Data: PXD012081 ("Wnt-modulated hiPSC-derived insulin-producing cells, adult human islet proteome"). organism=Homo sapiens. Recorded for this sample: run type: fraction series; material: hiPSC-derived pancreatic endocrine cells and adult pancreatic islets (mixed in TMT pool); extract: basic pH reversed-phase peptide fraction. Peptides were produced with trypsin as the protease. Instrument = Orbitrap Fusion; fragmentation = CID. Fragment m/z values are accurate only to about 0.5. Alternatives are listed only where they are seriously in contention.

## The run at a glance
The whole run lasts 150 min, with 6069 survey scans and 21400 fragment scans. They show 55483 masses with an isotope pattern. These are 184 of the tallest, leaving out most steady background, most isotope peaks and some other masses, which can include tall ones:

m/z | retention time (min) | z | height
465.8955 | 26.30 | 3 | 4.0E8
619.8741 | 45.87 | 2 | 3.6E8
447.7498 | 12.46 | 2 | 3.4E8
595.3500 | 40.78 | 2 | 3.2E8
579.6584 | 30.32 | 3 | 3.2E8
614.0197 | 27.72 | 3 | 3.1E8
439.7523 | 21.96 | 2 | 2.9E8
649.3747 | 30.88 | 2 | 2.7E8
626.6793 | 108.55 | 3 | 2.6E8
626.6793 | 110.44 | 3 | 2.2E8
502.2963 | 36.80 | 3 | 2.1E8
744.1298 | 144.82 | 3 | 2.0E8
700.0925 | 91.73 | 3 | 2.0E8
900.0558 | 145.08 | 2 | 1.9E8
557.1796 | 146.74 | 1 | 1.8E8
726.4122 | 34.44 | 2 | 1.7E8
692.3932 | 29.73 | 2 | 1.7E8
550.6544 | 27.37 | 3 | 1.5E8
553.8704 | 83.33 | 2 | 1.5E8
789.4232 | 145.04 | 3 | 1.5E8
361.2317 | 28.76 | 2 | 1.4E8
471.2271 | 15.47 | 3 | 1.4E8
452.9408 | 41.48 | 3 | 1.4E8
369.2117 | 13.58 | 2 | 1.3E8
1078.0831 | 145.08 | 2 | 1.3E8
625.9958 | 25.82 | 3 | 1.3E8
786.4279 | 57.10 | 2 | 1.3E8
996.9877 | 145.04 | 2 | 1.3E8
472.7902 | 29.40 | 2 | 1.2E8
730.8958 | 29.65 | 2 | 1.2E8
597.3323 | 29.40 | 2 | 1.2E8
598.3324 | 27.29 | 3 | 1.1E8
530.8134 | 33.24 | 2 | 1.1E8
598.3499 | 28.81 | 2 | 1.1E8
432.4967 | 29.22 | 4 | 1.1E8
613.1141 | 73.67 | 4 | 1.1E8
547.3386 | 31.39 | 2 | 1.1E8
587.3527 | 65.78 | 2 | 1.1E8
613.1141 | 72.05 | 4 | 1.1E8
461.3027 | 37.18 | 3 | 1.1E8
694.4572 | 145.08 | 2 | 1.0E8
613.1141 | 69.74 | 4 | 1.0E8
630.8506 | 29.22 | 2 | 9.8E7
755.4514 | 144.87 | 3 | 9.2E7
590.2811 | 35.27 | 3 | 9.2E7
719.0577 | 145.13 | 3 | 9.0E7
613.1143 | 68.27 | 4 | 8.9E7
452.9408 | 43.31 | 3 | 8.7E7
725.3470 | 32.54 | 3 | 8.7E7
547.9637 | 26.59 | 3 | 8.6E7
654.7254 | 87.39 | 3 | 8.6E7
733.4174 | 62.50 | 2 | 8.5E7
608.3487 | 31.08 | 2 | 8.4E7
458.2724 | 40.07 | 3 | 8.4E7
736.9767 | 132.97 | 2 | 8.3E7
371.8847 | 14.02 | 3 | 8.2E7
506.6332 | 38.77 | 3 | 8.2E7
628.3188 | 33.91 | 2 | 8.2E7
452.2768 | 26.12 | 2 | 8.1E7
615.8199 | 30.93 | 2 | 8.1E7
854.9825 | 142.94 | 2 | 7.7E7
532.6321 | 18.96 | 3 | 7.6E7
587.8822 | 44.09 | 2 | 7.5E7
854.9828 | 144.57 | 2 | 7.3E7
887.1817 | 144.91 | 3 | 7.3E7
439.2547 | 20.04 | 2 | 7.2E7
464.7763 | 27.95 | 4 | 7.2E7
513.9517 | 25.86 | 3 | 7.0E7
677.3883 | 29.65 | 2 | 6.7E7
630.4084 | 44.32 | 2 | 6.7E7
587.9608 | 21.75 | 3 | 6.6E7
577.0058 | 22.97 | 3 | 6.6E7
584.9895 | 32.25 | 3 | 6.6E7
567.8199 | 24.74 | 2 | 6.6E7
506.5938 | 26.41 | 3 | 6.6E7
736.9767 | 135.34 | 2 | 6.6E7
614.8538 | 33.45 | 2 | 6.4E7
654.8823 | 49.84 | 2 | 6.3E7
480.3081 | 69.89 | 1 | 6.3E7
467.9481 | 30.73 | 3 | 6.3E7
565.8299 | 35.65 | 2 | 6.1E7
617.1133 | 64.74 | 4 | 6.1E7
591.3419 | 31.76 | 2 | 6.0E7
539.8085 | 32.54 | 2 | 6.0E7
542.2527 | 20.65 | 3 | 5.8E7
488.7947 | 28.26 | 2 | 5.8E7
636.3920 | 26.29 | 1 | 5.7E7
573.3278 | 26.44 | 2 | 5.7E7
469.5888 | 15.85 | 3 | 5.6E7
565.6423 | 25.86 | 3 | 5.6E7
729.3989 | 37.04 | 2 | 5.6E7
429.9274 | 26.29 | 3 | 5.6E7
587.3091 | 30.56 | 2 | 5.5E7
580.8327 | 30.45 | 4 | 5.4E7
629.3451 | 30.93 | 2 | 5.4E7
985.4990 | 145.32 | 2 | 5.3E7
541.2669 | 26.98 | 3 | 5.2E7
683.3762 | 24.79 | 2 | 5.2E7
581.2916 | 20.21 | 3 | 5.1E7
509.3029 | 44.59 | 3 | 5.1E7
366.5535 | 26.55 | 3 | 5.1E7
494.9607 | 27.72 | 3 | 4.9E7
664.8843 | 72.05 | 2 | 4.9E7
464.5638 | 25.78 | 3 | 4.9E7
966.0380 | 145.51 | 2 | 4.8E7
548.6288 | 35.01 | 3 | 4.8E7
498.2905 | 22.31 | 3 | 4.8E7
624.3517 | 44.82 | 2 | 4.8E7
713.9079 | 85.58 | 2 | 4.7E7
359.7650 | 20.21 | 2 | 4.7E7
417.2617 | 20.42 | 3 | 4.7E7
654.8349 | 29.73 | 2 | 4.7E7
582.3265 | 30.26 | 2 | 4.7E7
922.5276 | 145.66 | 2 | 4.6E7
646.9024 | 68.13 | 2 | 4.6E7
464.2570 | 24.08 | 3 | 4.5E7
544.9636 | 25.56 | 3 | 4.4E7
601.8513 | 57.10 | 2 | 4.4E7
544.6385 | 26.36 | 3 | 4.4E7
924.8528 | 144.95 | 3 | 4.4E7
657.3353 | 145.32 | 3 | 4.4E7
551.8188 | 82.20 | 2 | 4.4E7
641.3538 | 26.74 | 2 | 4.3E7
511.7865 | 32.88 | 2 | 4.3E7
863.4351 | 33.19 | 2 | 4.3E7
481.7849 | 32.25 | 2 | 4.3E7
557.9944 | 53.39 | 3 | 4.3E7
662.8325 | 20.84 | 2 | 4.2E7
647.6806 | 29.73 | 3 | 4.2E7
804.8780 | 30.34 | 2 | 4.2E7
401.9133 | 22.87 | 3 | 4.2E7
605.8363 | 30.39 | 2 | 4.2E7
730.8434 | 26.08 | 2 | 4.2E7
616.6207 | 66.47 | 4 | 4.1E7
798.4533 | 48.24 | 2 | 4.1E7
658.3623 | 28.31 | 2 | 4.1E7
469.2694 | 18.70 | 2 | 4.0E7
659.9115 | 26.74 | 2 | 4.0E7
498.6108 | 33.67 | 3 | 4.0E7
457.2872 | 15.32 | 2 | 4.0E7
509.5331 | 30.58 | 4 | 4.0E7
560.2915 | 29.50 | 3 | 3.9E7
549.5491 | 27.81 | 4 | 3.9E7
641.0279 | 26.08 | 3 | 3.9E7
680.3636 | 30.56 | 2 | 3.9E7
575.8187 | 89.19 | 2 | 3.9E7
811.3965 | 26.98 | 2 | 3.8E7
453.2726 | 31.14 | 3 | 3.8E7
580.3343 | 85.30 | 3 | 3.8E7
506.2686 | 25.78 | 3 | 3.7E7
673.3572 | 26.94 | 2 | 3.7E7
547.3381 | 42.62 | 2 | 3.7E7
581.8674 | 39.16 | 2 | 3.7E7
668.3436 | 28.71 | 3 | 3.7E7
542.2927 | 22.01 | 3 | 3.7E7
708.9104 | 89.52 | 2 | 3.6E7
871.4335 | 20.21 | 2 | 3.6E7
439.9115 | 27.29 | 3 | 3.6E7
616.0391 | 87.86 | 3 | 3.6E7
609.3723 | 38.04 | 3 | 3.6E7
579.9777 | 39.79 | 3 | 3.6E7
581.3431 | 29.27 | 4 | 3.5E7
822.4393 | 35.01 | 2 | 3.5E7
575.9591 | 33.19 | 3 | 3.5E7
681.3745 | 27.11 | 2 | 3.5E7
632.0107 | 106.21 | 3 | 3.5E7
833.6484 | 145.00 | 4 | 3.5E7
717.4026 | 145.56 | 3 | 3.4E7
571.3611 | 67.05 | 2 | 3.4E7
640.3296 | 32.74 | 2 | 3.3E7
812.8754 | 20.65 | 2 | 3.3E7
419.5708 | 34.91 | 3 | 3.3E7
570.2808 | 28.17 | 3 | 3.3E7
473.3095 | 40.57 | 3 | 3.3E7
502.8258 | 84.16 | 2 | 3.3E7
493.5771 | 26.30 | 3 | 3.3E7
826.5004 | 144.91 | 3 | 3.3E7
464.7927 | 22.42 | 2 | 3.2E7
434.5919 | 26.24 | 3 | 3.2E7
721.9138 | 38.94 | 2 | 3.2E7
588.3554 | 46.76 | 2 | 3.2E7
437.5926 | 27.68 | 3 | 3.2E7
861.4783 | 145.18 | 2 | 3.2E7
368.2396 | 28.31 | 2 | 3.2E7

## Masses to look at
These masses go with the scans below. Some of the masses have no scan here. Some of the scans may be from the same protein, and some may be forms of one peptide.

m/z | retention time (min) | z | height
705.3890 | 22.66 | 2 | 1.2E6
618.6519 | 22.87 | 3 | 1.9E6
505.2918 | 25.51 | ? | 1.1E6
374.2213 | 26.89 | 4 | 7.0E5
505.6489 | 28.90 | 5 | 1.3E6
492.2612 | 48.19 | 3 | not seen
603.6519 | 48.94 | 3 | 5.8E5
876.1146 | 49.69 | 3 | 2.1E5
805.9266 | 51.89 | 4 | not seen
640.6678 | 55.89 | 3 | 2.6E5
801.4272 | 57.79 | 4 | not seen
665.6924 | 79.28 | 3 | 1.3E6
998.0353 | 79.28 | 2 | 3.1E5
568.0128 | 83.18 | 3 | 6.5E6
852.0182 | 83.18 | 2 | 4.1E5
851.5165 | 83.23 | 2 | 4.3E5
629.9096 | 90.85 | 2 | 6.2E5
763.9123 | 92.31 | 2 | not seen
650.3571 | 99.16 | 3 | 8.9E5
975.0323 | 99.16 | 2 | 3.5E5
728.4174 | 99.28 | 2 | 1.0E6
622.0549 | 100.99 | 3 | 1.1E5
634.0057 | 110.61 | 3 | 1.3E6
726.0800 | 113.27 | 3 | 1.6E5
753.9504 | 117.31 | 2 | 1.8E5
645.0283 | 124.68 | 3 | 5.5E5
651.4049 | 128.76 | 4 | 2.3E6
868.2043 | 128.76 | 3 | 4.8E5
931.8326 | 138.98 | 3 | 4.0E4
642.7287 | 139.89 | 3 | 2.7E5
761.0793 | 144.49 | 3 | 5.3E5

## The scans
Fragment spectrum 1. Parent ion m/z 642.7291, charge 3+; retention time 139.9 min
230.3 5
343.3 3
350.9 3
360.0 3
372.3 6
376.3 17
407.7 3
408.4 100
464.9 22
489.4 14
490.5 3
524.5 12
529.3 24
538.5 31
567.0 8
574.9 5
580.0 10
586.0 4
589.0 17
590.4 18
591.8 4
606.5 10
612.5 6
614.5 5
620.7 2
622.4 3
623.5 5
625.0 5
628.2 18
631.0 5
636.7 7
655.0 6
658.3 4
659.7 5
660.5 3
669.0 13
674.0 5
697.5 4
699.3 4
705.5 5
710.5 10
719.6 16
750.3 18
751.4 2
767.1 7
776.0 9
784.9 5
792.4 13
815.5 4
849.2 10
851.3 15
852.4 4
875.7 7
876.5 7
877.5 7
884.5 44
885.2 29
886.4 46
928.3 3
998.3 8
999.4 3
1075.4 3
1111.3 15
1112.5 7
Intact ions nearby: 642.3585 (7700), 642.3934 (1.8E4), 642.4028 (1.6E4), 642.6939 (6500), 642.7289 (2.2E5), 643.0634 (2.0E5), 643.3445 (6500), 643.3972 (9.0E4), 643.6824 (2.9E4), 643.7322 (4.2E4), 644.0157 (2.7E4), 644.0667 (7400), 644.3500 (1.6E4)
Assigned peaks: 376.3 y(1), 489.4 y(2), 590.4 y(3), 750.3 y(4), 851.3 y(5), 1111.3 y(7), 792.4 y(9)^2+, 343.3 b(1), 815.5 b(3), 408.4 b(3)^2+, 464.9 b(4)^2+, 538.5 b(5)^2+, 589.0 b(6)^2+, 669.0 b(7)^2+, 719.6 b(8)^2+, 776.0 b(9)^2+, 529.3 b(5)-H2O^2+, 580.0 b(6)-H2O^2+, 710.5 b(8)-H2O^2+, 490.5 y(2) isotope, 751.4 y(4) isotope, 852.4 y(5) isotope, 1112.5 y(7) isotope
ID: [TMT6plex]-IK[TMT6plex]DLFTC[Carbamidomethyl]TIK[TMT6plex]
How sure: 0.99
Protein: Cullin-associated NEDD8-dissociated protein 1 (CAND1, Q86VP6)

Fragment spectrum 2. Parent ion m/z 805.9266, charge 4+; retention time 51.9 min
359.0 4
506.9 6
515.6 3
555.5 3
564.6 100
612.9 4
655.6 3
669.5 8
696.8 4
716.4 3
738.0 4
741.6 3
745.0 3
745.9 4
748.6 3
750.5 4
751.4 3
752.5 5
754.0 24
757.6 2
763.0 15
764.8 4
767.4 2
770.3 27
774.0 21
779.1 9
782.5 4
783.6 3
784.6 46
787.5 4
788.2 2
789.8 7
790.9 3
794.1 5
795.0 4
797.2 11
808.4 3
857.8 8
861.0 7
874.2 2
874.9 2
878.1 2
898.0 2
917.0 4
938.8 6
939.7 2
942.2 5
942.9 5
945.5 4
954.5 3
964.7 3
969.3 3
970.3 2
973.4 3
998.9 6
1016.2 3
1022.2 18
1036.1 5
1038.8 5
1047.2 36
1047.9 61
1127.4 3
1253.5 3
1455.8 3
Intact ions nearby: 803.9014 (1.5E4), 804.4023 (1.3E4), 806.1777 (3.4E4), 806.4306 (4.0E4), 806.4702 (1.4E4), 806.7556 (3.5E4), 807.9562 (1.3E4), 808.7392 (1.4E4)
Assigned peaks: 767.4 y(7), 754.0 y(16)^2+, 861.0 y(18)^2+, 1047.9 y(21)^2+, 716.4 b(2), 564.6 b(6)^2+, 669.5 b(8)^2+
ID: [TMT6plex]-EK[TMT6plex]PAQDPLYDVPNASGGQAGGPQRPGR
How sure: 0.98
Protein: Ras and Rab interactor 1 (RIN1, Q13671)

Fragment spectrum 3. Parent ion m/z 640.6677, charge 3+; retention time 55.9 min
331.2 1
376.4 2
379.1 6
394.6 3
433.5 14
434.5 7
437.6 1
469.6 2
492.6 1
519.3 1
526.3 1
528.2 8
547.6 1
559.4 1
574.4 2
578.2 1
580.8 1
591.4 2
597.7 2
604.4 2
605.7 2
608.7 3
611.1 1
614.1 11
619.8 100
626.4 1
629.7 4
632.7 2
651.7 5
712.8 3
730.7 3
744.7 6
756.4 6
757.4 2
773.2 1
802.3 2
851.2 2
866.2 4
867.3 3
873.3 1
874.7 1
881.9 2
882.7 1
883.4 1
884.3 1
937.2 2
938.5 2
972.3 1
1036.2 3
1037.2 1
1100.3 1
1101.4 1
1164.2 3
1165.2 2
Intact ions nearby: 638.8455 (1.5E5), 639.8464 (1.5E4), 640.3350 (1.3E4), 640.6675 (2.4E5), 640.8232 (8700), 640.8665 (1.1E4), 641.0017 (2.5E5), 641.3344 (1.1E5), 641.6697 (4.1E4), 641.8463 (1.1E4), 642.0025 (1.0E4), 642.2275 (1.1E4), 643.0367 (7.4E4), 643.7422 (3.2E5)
Assigned peaks: 756.4 y(4), 866.2 b(5), 1036.2 b(7), 757.4 y(4) isotope, 867.3 b(5) isotope, 1037.2 b(7) isotope
ID: [TMT6plex]-TLC[Carbamidomethyl]M[Oxidation]DAVQHWGK[TMT6plex]
How sure: 0.99
Protein: Maltase-glucoamylase (MGAM, O43451)

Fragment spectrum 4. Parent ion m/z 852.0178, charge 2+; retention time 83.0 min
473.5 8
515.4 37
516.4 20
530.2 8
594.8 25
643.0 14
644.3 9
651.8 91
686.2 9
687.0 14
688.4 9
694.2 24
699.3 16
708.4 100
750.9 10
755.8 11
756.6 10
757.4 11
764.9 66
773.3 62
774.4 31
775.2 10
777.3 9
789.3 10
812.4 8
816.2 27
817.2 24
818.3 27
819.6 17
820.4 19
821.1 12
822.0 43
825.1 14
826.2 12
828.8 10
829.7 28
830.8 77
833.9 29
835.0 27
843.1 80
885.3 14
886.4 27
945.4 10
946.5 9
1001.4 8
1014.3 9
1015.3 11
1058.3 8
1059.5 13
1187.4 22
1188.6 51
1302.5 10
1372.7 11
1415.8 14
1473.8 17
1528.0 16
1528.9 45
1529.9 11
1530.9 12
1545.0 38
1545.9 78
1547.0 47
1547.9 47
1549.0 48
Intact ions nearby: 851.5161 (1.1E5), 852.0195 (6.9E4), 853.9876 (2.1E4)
Assigned peaks: 515.4 y(4), 644.3 y(5), 757.4 y(6), 886.4 y(7), 1015.3 y(8), 1372.7 y(9), 687.0 y(9)^2+, 688.4 b(2), 1059.5 b(5), 1188.6 b(6), 1302.5 b(7), 651.8 b(7)^2+, 1415.8 b(8), 708.4 b(8)^2+, 1528.9 b(9), 764.9 b(9)^2+, 789.3 a(3), 843.1 prec-H2O^2+, 1529.9 b(9) isotope
ID: [TMT6plex]-TK[TMT6plex]EQ[Deamidated]IENLLR
How sure: 0.75
Alternative assignments: [TMT6plex]-TK[TMT6plex]EQIENLLR selected as M+1 (0.15)
Protein: Glucose 1,6-bisphosphate synthase (PGM2L1, Q6PCE3)

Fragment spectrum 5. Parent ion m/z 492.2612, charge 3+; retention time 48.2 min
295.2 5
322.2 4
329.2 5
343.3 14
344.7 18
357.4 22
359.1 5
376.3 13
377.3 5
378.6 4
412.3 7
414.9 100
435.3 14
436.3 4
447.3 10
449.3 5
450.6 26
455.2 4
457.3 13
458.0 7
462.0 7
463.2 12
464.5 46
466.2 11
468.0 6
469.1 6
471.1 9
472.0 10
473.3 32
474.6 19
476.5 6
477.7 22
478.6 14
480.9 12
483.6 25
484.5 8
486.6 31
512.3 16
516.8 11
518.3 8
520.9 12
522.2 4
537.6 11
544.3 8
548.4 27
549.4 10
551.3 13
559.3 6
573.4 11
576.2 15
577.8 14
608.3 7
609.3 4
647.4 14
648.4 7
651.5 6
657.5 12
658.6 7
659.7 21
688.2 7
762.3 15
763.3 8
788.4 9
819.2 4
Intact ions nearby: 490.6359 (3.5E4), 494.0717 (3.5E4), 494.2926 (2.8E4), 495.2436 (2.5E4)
Assigned peaks: 322.2 y(2), 435.3 y(3), 548.4 y(4), 647.4 y(5), 762.3 y(6), 450.6 y(7)^2+, 447.3 b(2), 576.2 b(3), 357.4 b(4)^2+, 414.9 b(5)^2+, 464.5 b(6)^2+, 520.9 b(7)^2+, 486.6 prec-H2O^3+, 436.3 y(3) isotope, 549.4 y(4) isotope, 648.4 y(5) isotope, 763.3 y(6) isotope
ID: [TMT6plex]-C[Carbamidomethyl]GEHDVLIFR
How sure: 0.99
Protein: Ras GTPase-activating protein nGAP (RASAL2, Q9UJF2)

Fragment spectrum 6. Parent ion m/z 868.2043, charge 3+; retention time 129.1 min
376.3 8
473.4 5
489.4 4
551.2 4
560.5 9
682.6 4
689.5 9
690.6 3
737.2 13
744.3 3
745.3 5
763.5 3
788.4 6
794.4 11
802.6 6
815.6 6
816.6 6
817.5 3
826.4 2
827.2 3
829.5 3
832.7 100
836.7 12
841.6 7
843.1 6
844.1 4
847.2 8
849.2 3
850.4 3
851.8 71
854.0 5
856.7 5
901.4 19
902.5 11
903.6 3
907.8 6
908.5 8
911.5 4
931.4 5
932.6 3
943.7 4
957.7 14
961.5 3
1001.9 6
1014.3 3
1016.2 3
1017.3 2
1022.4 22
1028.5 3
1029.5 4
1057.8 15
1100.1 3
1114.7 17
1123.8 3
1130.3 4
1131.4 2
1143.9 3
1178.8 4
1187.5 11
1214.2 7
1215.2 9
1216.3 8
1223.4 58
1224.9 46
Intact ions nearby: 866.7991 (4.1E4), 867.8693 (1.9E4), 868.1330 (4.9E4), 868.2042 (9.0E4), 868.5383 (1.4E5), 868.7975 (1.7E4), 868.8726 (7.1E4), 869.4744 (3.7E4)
Assigned peaks: 376.3 y(1), 489.4 y(2), 560.5 y(3), 689.5 y(4), 836.7 y(11)^2+, 1143.9 y(14)^2+, 802.6 b(3), 737.2 b(7)^2+, 794.4 b(8)^2+, 851.8 b(9)^2+, 957.7 b(11)^2+, 1022.4 b(12)^2+, 1057.8 b(13)^2+, 901.4 y(12)^2+ or y(6), 690.6 y(4) isotope
ID: [TMT6plex]-SK[TMT6plex]QEALK[TMT6plex]NDLVEALK[TMT6plex]
How sure: 0.99
Protein: F-actin-capping protein subunit beta (CAPZB, P47756)

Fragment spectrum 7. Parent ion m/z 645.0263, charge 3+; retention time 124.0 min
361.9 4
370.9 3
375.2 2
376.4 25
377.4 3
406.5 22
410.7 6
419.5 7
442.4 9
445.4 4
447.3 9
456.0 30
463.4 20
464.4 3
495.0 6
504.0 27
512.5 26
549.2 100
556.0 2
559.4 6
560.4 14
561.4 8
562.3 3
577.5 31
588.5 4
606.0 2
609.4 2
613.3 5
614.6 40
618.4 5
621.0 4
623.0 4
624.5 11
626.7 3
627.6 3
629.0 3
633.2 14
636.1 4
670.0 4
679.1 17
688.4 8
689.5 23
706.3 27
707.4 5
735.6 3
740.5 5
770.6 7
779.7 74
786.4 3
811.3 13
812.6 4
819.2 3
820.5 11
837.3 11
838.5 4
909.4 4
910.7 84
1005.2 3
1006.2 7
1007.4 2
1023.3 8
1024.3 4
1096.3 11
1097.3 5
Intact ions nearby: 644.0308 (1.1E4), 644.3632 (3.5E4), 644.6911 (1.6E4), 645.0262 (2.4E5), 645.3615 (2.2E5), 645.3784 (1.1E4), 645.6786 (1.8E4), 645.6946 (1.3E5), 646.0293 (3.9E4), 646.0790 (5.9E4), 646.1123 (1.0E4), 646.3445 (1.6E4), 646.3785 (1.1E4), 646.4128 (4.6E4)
Assigned peaks: 376.4 y(1), 463.4 y(2), 577.5 y(3), 706.3 y(4), 837.3 y(5), 512.5 y(6)^2+, 442.4 b(2), 740.5 b(5), 811.3 b(6), 406.5 b(6)^2+, 910.7 b(7), 456.0 b(7)^2+, 549.2 b(8)^2+, 614.6 b(9)^2+, 679.1 b(10)^2+, 779.7 b(12)^2+, 559.4 y(3)-H2O, 560.4 y(3)-NH3, 688.4 y(4)-H2O, 820.5 y(5)-NH3, 377.4 y(1) isotope, 464.4 y(2) isotope, 707.4 y(4) isotope, 838.5 y(5) isotope
ID: [TMT6plex]-VLPSNAVWMENSK[TMT6plex]
How sure: 0.99
Protein: Acyl-coenzyme A thioesterase 9, mitochondrial (ACOT9, Q9Y305)

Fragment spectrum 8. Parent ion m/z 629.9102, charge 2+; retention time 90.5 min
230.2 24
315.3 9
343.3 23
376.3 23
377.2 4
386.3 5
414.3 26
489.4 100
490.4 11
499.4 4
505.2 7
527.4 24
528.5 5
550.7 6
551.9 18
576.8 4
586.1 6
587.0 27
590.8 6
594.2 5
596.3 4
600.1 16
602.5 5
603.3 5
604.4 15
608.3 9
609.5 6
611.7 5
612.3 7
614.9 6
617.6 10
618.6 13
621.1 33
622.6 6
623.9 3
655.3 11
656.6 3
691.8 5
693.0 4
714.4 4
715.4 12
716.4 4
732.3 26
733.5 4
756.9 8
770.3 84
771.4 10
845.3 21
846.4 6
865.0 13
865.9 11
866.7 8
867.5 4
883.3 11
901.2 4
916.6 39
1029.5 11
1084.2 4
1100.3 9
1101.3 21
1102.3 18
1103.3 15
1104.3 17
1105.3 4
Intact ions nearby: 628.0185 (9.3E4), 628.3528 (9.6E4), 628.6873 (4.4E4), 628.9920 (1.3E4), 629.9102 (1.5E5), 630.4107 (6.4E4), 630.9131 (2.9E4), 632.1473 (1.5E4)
Assigned peaks: 376.3 y(1), 489.4 y(2), 604.4 y(3), 732.3 y(4), 845.3 y(5), 916.6 y(6), 343.3 b(1), 414.3 b(2), 527.4 b(3), 655.3 b(4), 770.3 b(5), 883.3 b(6), 714.4 y(4)-H2O, 715.4 y(4)-NH3, 315.3 a(1), 386.3 a(2), 499.4 a(3), 621.1 prec-H2O^2+, 377.2 y(1) isotope, 490.4 y(2) isotope, 528.5 b(3) isotope, 716.4 y(4)-NH3 isotope, 733.5 y(4) isotope, 771.4 b(5) isotope, 846.4 y(5) isotope
ID: [TMT6plex]-LAIQDLK[TMT6plex]
How sure: 0.99
Protein: Leucine--tRNA ligase, cytoplasmic (LARS1, Q9P2J5) (or a close relative)

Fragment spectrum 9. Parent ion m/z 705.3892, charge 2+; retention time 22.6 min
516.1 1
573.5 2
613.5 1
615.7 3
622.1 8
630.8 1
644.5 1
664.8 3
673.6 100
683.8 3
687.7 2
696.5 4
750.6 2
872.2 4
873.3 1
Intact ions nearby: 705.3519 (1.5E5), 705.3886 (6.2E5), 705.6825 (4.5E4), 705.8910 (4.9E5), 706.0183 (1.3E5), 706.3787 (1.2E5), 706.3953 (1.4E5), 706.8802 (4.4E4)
Assigned peaks: 573.5 b(3), 696.5 prec-H2O^2+
ID: [TMT6plex]-TLEEQM[Oxidation]GK[TMT6plex]
How sure: 0.60
Alternative assignments: another sequence or form (0.40)
Protein: Small subunit processome component 20 homolog (UTP20, O75691), if the peptide is right

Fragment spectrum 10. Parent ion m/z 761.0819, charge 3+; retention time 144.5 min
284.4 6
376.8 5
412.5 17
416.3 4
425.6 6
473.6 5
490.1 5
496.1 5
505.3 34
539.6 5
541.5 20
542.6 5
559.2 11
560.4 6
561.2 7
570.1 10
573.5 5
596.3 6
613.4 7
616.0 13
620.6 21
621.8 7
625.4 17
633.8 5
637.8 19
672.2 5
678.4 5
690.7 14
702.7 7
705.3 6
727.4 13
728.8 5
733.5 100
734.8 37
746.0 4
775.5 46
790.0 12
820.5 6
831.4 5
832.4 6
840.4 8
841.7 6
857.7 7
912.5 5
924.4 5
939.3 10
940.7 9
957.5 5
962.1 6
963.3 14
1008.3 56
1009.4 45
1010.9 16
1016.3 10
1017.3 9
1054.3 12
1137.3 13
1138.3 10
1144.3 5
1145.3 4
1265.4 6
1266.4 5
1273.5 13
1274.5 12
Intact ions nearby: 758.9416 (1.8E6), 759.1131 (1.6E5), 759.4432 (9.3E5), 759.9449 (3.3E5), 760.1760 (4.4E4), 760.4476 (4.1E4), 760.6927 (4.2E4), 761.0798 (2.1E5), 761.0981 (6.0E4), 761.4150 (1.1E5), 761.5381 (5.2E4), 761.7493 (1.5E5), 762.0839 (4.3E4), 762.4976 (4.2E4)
Assigned peaks: 613.4 y(5), 727.4 y(6), 840.4 y(7), 1008.3 y(9), 1137.3 y(10), 831.4 y(14)^2+, 733.5 b(5), 1016.3 b(7), 1273.5 b(9), 637.8 b(9)^2+, 1010.9 b(16)^2+, 1054.3 b(17)^2+, 596.3 y(5)-NH3, 1009.4 y(9) isotope, 1138.3 y(10) isotope, 1274.5 b(9) isotope
ID: [TMT6plex]-GGYILPWQEPALNTHLSR
How sure: 0.99
Protein: Maltase-glucoamylase (MGAM, O43451)

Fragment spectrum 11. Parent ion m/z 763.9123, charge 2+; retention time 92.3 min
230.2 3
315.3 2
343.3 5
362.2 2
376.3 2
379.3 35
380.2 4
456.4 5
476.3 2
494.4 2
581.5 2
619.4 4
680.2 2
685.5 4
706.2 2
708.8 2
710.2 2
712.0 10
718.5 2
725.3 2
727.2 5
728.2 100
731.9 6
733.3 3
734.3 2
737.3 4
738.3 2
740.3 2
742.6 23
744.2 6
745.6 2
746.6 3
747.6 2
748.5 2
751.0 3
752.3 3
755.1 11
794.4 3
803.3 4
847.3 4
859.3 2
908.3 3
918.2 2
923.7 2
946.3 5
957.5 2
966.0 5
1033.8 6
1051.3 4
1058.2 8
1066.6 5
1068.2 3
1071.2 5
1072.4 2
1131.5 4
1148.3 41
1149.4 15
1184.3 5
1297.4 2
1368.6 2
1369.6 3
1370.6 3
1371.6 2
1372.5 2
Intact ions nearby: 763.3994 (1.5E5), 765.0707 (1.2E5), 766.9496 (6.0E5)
Assigned peaks: 379.3 y(3), 794.4 y(7), 908.3 y(8), 343.3 b(1), 456.4 b(2), 619.4 b(3), 733.3 b(4), 847.3 b(5), 946.3 b(6), 1148.3 b(8), 1131.5 b(8)-NH3, 315.3 a(1), 755.1 prec-H2O^2+, 380.2 y(3) isotope, 1149.4 b(8) isotope
ID: [TMT6plex]-LLYNNVSN[Deamidated]FGR
How sure: 0.99
Protein: Clathrin heavy chain 1 (CLTC, Q00610)

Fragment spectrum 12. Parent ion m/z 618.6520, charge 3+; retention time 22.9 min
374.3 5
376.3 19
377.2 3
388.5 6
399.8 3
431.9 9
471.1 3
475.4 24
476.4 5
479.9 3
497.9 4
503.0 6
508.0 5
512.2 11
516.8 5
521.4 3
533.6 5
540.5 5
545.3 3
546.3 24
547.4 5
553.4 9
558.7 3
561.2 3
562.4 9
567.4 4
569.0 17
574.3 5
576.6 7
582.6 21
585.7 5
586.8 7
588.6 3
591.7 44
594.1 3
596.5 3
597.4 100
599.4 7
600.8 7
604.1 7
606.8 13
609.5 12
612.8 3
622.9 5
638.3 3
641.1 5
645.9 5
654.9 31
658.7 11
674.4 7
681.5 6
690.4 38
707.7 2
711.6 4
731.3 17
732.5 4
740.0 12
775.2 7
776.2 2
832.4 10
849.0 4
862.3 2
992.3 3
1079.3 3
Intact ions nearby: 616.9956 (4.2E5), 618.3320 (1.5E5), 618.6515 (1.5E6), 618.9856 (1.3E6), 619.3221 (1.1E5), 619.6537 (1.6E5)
Assigned peaks: 376.3 y(1), 475.4 y(2), 546.3 y(3), 674.4 y(4), 731.3 y(5), 832.4 y(6), 638.3 b(3), 775.2 b(4), 862.3 b(5), 431.9 b(5)^2+, 512.2 b(6)^2+, 562.4 b(7)^2+, 654.9 b(9)^2+, 690.4 b(10)^2+, 740.0 b(11)^2+, 553.4 b(7)-H2O^2+, 377.2 y(1) isotope, 476.4 y(2) isotope, 547.4 y(3) isotope, 732.5 y(5) isotope, 776.2 b(4) isotope
ID: [TMT6plex]-NM[Oxidation]FHSC[Carbamidomethyl]TGQAVK[TMT6plex]
How sure: 0.99
Protein: Small subunit processome component 20 homolog (UTP20, O75691)

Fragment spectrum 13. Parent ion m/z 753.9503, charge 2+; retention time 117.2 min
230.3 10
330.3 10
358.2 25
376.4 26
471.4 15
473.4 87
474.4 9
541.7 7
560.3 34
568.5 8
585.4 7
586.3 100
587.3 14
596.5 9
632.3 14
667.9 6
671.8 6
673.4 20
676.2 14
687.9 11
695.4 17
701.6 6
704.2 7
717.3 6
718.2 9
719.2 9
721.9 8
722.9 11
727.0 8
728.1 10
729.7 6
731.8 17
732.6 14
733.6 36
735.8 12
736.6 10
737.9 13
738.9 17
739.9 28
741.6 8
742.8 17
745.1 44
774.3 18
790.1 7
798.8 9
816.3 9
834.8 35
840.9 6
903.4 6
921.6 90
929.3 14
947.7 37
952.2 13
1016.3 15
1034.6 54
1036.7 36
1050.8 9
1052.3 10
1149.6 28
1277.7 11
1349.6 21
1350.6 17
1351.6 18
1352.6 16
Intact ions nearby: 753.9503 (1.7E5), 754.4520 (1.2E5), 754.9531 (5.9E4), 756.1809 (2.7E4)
Assigned peaks: 376.4 y(1), 473.4 y(2), 560.3 y(3), 673.4 y(4), 774.3 y(5), 921.6 y(6), 1036.7 y(7), 1149.6 y(8), 358.2 b(1), 471.4 b(2), 586.3 b(3), 733.6 b(4), 834.8 b(5), 947.7 b(6), 1034.6 b(7), 903.4 y(6)-H2O, 568.5 b(3)-H2O, 330.3 a(1), 745.1 prec-H2O^2+, 474.4 y(2) isotope, 587.3 b(3) isotope
ID: [TMT6plex]-QLDFTLSPK[TMT6plex]
How sure: 0.99
Protein: Maltase-glucoamylase (MGAM, O43451)

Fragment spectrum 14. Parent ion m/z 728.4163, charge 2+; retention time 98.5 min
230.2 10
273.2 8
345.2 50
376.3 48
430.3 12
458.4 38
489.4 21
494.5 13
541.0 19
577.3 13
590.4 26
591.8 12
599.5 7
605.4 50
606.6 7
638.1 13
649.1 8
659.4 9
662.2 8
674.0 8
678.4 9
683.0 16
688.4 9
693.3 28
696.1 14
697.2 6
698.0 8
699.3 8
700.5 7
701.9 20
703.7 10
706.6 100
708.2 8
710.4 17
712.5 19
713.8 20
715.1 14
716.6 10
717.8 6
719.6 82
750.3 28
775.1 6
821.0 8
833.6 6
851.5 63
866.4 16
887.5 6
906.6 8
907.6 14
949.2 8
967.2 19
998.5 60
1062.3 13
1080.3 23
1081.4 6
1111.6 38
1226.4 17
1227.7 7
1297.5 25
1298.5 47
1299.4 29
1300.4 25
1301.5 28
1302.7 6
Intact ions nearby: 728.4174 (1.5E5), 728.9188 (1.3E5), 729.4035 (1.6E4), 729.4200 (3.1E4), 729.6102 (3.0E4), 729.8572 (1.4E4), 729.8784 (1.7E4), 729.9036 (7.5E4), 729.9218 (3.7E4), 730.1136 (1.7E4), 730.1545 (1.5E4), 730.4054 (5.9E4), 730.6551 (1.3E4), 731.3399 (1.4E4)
Against scan 1, this peptide measures about 470.35 Da lighter. Shared peaks include that scan's y(1), y(2), y(3), y(4), y(5) and y(7). Moved by the same mass: that scan's b(3) to 345.2 (b(1) here).
Assigned peaks: 376.3 y(1), 489.4 y(2), 590.4 y(3), 750.3 y(4), 851.5 y(5), 998.5 y(6), 1111.6 y(7), 345.2 b(1), 458.4 b(2), 605.4 b(3), 706.6 b(4), 866.4 b(5), 833.6 y(5)-H2O, 688.4 b(4)-H2O, 430.3 a(2), 577.3 a(3), 719.6 prec-H2O^2+
ID: [TMT6plex]-DLFTC[Carbamidomethyl]TIK[TMT6plex]
How sure: 0.99
Protein: Cullin-associated NEDD8-dissociated protein 1 (CAND1, Q86VP6)

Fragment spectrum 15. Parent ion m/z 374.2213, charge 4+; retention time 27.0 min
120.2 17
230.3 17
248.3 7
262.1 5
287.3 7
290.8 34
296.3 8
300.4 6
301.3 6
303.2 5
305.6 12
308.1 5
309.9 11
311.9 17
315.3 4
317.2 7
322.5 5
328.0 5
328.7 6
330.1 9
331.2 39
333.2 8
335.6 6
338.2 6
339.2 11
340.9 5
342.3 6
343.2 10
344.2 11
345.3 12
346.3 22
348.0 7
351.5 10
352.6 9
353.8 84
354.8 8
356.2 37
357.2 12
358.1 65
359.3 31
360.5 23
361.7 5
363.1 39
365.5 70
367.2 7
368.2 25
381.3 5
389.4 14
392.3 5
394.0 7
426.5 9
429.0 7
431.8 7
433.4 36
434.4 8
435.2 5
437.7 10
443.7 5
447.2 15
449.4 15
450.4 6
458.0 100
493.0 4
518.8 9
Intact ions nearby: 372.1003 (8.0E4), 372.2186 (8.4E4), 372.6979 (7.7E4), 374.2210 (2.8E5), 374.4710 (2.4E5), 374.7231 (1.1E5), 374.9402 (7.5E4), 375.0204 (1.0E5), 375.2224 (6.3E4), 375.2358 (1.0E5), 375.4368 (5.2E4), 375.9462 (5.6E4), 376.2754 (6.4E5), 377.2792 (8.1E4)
Assigned peaks: 433.4 y(2), 290.8 y(3)^2+, 437.7 y(5)^2+, 518.8 y(6)^2+, 389.4 b(4)^2+, 458.0 b(5)^2+, 331.2 a(1), 120.2 F immonium, 434.4 y(2) isotope
ID: [TMT6plex]-EVYRHFGK[TMT6plex]
How sure: 0.95
Protein: Large ribosomal subunit protein eL18 (RPL18, Q07020)

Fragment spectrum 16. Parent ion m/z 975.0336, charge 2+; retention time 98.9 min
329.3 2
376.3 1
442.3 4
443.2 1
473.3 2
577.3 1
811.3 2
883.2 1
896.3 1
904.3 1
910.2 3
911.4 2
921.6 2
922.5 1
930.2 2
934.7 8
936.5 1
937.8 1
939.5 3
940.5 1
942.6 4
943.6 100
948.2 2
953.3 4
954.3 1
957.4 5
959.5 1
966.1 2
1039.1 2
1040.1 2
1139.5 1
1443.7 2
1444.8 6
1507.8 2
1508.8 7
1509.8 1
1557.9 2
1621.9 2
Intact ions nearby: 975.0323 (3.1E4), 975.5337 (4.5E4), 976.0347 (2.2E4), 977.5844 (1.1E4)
Relative to scan 7, the neutral mass is about 16.00 Da heavier. Recurring here: scan 7's b(2), b(6) and y(3).
Assigned peaks: 577.3 y(3), 442.3 b(2), 811.3 b(6), 443.2 b(2) isotope
ID: [TMT6plex]-VLPSNAVWM[Oxidation]ENSK[TMT6plex]
How sure: 0.90
Protein: Acyl-coenzyme A thioesterase 9, mitochondrial (ACOT9, Q9Y305)

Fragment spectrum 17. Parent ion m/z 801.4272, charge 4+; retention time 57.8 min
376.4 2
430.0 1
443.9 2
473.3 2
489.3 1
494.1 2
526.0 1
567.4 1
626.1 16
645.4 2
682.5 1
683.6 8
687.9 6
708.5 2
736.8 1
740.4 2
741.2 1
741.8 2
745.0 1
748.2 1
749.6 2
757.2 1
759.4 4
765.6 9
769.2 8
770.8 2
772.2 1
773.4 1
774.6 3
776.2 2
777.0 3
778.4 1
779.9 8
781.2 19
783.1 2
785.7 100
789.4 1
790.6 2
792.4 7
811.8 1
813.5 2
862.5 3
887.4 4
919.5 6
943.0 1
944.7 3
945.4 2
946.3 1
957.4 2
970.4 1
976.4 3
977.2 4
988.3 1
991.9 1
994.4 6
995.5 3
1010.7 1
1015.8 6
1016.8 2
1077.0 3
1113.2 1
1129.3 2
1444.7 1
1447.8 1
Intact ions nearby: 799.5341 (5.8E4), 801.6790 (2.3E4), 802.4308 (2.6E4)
Assigned peaks: 376.4 y(1), 765.6 y(4), 626.1 y(6)^2+, 976.4 y(13)^2+, 443.9 b(4)^2+
ID: [TMT6plex]-K[TMT6plex]LGEM[Oxidation]W[Dioxidation]NNTAADDK[TMT6plex]QPYEK[TMT6plex]
How sure: 0.85
Alternative assignments: another sequence or form (0.15)
Protein: High mobility group protein B1 (HMGB1, P09429)

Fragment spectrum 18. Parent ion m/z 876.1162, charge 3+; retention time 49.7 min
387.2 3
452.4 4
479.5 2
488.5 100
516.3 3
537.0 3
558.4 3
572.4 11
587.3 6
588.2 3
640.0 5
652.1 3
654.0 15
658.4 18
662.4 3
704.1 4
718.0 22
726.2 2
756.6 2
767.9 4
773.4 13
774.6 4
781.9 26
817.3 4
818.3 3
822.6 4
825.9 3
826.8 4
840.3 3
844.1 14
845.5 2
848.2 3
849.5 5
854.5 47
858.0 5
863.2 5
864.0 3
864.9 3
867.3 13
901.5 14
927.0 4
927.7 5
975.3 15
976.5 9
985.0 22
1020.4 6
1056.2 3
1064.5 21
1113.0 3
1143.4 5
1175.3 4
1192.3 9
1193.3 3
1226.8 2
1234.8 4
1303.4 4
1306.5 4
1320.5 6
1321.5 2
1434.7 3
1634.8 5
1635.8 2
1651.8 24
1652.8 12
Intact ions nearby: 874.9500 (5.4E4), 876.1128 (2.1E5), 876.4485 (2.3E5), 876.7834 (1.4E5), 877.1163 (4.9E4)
Assigned peaks: 516.3 y(4), 658.4 y(6), 901.5 y(8), 1064.5 y(9), 1192.3 y(10), 1320.5 y(11), 1651.8 y(14), 975.3 b(5), 488.5 b(5)^2+, 1143.4 b(7), 572.4 b(7)^2+, 1306.5 b(8), 654.0 b(8)^2+, 1434.7 b(9), 718.0 b(9)^2+, 781.9 b(10)^2+, 985.0 b(13)^2+, 1056.2 b(15)^2+, 1113.0 b(16)^2+, 1226.8 b(18)^2+, 854.5 b(11)-H2O^2+, 773.4 y(7) or b(3), 976.5 b(5) isotope, 1193.3 y(10) isotope, 1321.5 y(11) isotope, 1652.8 y(14) isotope
ID: [TMT6plex]-K[TMT6plex]GESDPAYQQYQDAANNLR
How sure: 0.99
Protein: Protein disulfide-isomerase A4 (PDIA4, P13667)

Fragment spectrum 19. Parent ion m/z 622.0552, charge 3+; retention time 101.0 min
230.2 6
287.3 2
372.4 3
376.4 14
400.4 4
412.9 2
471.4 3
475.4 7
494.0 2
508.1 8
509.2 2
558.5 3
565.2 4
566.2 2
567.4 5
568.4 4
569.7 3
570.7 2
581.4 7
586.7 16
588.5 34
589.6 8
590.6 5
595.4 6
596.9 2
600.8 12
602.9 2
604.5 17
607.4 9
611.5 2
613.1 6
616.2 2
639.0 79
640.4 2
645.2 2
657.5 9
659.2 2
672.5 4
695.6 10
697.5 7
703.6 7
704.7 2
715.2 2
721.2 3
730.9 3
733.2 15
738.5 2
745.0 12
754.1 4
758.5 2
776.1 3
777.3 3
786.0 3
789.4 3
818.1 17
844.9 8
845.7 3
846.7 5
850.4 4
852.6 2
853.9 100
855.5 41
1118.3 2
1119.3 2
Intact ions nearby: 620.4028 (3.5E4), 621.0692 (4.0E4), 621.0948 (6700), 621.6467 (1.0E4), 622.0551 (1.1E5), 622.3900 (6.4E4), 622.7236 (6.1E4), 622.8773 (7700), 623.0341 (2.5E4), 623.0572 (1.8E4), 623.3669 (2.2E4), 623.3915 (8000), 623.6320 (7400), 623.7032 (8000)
Assigned peaks: 376.4 y(1), 475.4 y(2), 588.5 y(3), 703.6 y(4), 604.5 y(6)^2+, 697.5 y(8)^2+, 733.2 y(9)^2+, 287.3 b(1), 400.4 b(2), 471.4 b(3), 657.5 b(5), 508.1 b(6)^2+, 581.4 b(7)^2+, 639.0 b(8)^2+, 695.6 b(9)^2+, 745.0 b(10)^2+, 372.4 a(2), 589.6 y(3) isotope, 704.7 y(4) isotope
ID: [TMT6plex]-GIAGEK[TMT6plex]FDIVK[TMT6plex]
How sure: 0.99
Protein: Arfaptin-2 (ARFIP2, P53365)

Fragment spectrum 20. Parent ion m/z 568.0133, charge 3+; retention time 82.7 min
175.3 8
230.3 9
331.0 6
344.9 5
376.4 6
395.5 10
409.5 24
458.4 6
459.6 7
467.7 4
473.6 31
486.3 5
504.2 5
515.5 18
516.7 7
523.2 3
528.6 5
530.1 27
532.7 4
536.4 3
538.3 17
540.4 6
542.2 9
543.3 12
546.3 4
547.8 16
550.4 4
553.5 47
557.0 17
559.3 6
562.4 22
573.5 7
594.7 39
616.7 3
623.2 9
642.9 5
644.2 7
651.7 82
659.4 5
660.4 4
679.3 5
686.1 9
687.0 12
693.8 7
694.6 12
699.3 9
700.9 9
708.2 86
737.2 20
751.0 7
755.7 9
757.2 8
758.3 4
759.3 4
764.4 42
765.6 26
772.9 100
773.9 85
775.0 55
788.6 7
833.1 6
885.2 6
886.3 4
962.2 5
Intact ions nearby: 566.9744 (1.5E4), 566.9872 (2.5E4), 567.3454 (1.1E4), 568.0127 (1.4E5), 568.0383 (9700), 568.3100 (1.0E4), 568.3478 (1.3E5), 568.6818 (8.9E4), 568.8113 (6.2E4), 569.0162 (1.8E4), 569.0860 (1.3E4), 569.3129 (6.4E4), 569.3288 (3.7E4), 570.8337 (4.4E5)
Assigned peaks: 175.3 y(1), 515.5 y(4), 757.2 y(6), 344.9 b(2)^2+, 409.5 b(3)^2+, 473.6 b(4)^2+, 530.1 b(5)^2+, 594.7 b(6)^2+, 651.7 b(7)^2+, 708.2 b(8)^2+, 764.4 b(9)^2+, 755.7 b(9)-H2O^2+, 562.4 prec-H2O^3+, 516.7 y(4) isotope, 758.3 y(6) isotope
ID: [TMT6plex]-TK[TMT6plex]EQIENLLR
How sure: 0.99
Protein: Glucose 1,6-bisphosphate synthase (PGM2L1, Q6PCE3)

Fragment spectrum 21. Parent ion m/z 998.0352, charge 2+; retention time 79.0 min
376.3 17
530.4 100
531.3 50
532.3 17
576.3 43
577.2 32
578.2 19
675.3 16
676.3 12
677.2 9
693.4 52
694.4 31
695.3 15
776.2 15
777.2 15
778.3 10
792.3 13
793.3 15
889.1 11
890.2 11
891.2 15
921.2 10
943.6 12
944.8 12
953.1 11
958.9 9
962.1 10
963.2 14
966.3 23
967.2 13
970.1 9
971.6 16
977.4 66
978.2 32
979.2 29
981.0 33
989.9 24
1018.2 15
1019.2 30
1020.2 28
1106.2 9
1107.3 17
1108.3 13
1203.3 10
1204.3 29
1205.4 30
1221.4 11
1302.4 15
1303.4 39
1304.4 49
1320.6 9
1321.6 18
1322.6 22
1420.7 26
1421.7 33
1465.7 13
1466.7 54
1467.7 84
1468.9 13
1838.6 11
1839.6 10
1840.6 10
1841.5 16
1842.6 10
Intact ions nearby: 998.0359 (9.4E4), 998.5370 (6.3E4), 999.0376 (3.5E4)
Assigned peaks: 376.3 y(1), 530.4 y(3), 693.4 y(4), 792.3 y(5), 977.4 y(7), 1320.6 y(10), 576.3 b(3), 675.3 b(4), 776.2 b(5), 1465.7 b(11), 694.4 y(4) isotope, 978.2 y(7) isotope
ID: [TMT6plex]-C[Carbamidomethyl]ADVTLEGQVYPGK[TMT6plex]
How sure: 0.99
Protein: LRP chaperone MESD (MESD, Q14696)

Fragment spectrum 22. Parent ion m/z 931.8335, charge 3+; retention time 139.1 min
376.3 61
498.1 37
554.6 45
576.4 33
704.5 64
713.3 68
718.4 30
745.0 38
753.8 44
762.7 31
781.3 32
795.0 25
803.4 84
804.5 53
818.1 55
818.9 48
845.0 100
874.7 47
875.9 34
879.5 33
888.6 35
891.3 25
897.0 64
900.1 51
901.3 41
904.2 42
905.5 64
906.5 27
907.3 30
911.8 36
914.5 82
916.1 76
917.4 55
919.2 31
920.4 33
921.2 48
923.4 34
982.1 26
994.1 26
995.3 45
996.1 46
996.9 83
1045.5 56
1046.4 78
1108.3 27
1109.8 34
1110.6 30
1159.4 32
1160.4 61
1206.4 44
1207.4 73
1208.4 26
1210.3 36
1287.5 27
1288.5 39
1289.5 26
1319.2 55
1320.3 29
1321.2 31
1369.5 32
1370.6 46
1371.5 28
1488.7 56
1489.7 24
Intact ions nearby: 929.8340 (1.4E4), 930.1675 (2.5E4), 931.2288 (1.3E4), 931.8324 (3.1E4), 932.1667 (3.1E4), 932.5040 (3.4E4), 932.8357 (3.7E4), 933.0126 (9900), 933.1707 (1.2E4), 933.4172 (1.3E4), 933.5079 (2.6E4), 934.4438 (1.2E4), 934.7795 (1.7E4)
Assigned peaks: 376.3 y(1), 576.4 y(3), 704.5 y(4), 803.4 y(5), 1159.4 y(8), 1287.5 y(9), 713.3 y(10)^2+, 1369.5 b(9), 753.8 b(10)^2+, 818.1 b(11)^2+, 996.1 b(14)^2+, 1109.8 b(16)^2+, 1045.5 y(7) or b(15)^2+, 804.5 y(5) isotope
ID: [TMT6plex]-C[Carbamidomethyl]QSFNQLVYHQNEIVQSLK[TMT6plex]
How sure: 0.99
Protein: Small subunit processome component 20 homolog (UTP20, O75691)

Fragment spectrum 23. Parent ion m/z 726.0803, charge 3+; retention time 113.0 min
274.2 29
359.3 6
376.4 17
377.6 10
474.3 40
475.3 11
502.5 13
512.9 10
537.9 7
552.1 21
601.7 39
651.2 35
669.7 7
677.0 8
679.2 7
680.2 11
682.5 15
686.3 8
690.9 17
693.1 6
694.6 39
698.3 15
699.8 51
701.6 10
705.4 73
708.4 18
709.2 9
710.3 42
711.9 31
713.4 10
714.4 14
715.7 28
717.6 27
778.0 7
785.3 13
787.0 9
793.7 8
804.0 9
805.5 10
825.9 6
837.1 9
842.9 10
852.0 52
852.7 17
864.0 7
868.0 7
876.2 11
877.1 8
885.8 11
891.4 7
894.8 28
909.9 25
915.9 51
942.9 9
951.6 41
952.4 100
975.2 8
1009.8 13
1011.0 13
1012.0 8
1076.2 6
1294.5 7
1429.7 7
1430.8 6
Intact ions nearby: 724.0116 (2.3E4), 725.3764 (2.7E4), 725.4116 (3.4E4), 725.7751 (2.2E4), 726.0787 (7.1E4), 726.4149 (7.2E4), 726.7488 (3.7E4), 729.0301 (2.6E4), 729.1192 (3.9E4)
Assigned peaks: 274.2 y(2), 537.9 y(10)^2+, 852.0 y(14)^2+, 909.9 y(15)^2+, 359.3 b(1), 474.3 b(2), 502.5 b(5)^2+, 552.1 b(6)^2+, 601.7 b(7)^2+, 651.2 b(8)^2+, 837.1 b(12)^2+, 894.8 b(13)^2+, 952.4 b(14)^2+, 475.3 b(2) isotope
ID: [TMT6plex]-EN[Deamidated]K[TMT6plex]TAVVVGTITDDVR
How sure: 0.99
Protein: Large ribosomal subunit protein eL18 (RPL18, Q07020)

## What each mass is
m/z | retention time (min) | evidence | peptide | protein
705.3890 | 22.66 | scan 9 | [TMT6plex]-TLEEQM[Oxidation]GK[TMT6plex] (uncertain) | UTP20, if the peptide is right
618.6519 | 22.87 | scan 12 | [TMT6plex]-NM[Oxidation]FHSC[Carbamidomethyl]TGQAVK[TMT6plex] | UTP20
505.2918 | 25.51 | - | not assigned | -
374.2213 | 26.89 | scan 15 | [TMT6plex]-EVYRHFGK[TMT6plex] | RPL18
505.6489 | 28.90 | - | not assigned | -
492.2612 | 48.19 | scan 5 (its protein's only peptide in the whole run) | [TMT6plex]-C[Carbamidomethyl]GEHDVLIFR | RASAL2 (rests on one peptide)
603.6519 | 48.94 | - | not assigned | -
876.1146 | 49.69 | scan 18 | [TMT6plex]-K[TMT6plex]GESDPAYQQYQDAANNLR | PDIA4
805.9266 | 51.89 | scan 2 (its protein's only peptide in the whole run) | [TMT6plex]-EK[TMT6plex]PAQDPLYDVPNASGGQAGGPQRPGR | RIN1 (rests on one peptide)
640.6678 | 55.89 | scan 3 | [TMT6plex]-TLC[Carbamidomethyl]M[Oxidation]DAVQHWGK[TMT6plex] | MGAM
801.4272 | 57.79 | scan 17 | [TMT6plex]-K[TMT6plex]LGEM[Oxidation]W[Dioxidation]NNTAADDK[TMT6plex]QPYEK[TMT6plex] | HMGB1
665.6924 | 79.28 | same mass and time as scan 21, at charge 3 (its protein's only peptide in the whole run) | [TMT6plex]-C[Carbamidomethyl]ADVTLEGQVYPGK[TMT6plex] | MESD (rests on one peptide)
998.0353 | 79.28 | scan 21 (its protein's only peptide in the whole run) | [TMT6plex]-C[Carbamidomethyl]ADVTLEGQVYPGK[TMT6plex] | MESD (rests on one peptide)
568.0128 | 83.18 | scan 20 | [TMT6plex]-TK[TMT6plex]EQIENLLR | PGM2L1
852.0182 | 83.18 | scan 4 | [TMT6plex]-TK[TMT6plex]EQ[Deamidated]IENLLR (uncertain) | PGM2L1
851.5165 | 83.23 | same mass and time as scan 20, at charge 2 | [TMT6plex]-TK[TMT6plex]EQIENLLR | PGM2L1
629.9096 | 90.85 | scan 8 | [TMT6plex]-LAIQDLK[TMT6plex] | LARS1 (or a close relative)
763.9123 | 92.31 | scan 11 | [TMT6plex]-LLYNNVSN[Deamidated]FGR | CLTC
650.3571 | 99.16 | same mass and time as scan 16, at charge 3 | [TMT6plex]-VLPSNAVWM[Oxidation]ENSK[TMT6plex] | ACOT9
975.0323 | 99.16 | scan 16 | [TMT6plex]-VLPSNAVWM[Oxidation]ENSK[TMT6plex] | ACOT9
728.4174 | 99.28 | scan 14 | [TMT6plex]-DLFTC[Carbamidomethyl]TIK[TMT6plex] | CAND1
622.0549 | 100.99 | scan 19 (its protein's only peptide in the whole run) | [TMT6plex]-GIAGEK[TMT6plex]FDIVK[TMT6plex] | ARFIP2 (rests on one peptide)
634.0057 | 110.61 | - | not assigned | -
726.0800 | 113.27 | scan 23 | [TMT6plex]-EN[Deamidated]K[TMT6plex]TAVVVGTITDDVR | RPL18
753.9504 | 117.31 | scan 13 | [TMT6plex]-QLDFTLSPK[TMT6plex] | MGAM
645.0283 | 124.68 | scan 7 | [TMT6plex]-VLPSNAVWMENSK[TMT6plex] | ACOT9
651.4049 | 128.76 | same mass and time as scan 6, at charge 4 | [TMT6plex]-SK[TMT6plex]QEALK[TMT6plex]NDLVEALK[TMT6plex] | CAPZB
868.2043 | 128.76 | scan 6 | [TMT6plex]-SK[TMT6plex]QEALK[TMT6plex]NDLVEALK[TMT6plex] | CAPZB
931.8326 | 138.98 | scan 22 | [TMT6plex]-C[Carbamidomethyl]QSFNQLVYHQNEIVQSLK[TMT6plex] | UTP20
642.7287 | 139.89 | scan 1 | [TMT6plex]-IK[TMT6plex]DLFTC[Carbamidomethyl]TIK[TMT6plex] | CAND1
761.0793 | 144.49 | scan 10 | [TMT6plex]-GGYILPWQEPALNTHLSR | MGAM

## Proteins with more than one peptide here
- Scans 1 and 14: 2 peptides of Cullin-associated NEDD8-dissociated protein 1 (CAND1, Q86VP6). These scans cover residues 565-574 of its 1230 residues.
- Scans 3, 10 and 13: 3 peptides of Maltase-glucoamylase (MGAM, O43451). These scans cover residues 567-578, 1286-1294 and 1713-1730 of its 2753 residues.
- Scans 12 and 22: 2 peptides of Small subunit processome component 20 homolog (UTP20, O75691). These scans cover residues 75-93 and 237-248 of its 2785 residues. Scan 9 may belong here too.
- Scans 15 and 23: 2 peptides of Large ribosomal subunit protein eL18 (RPL18, Q07020). These scans cover residues 76-91 and 147-154 of its 188 residues.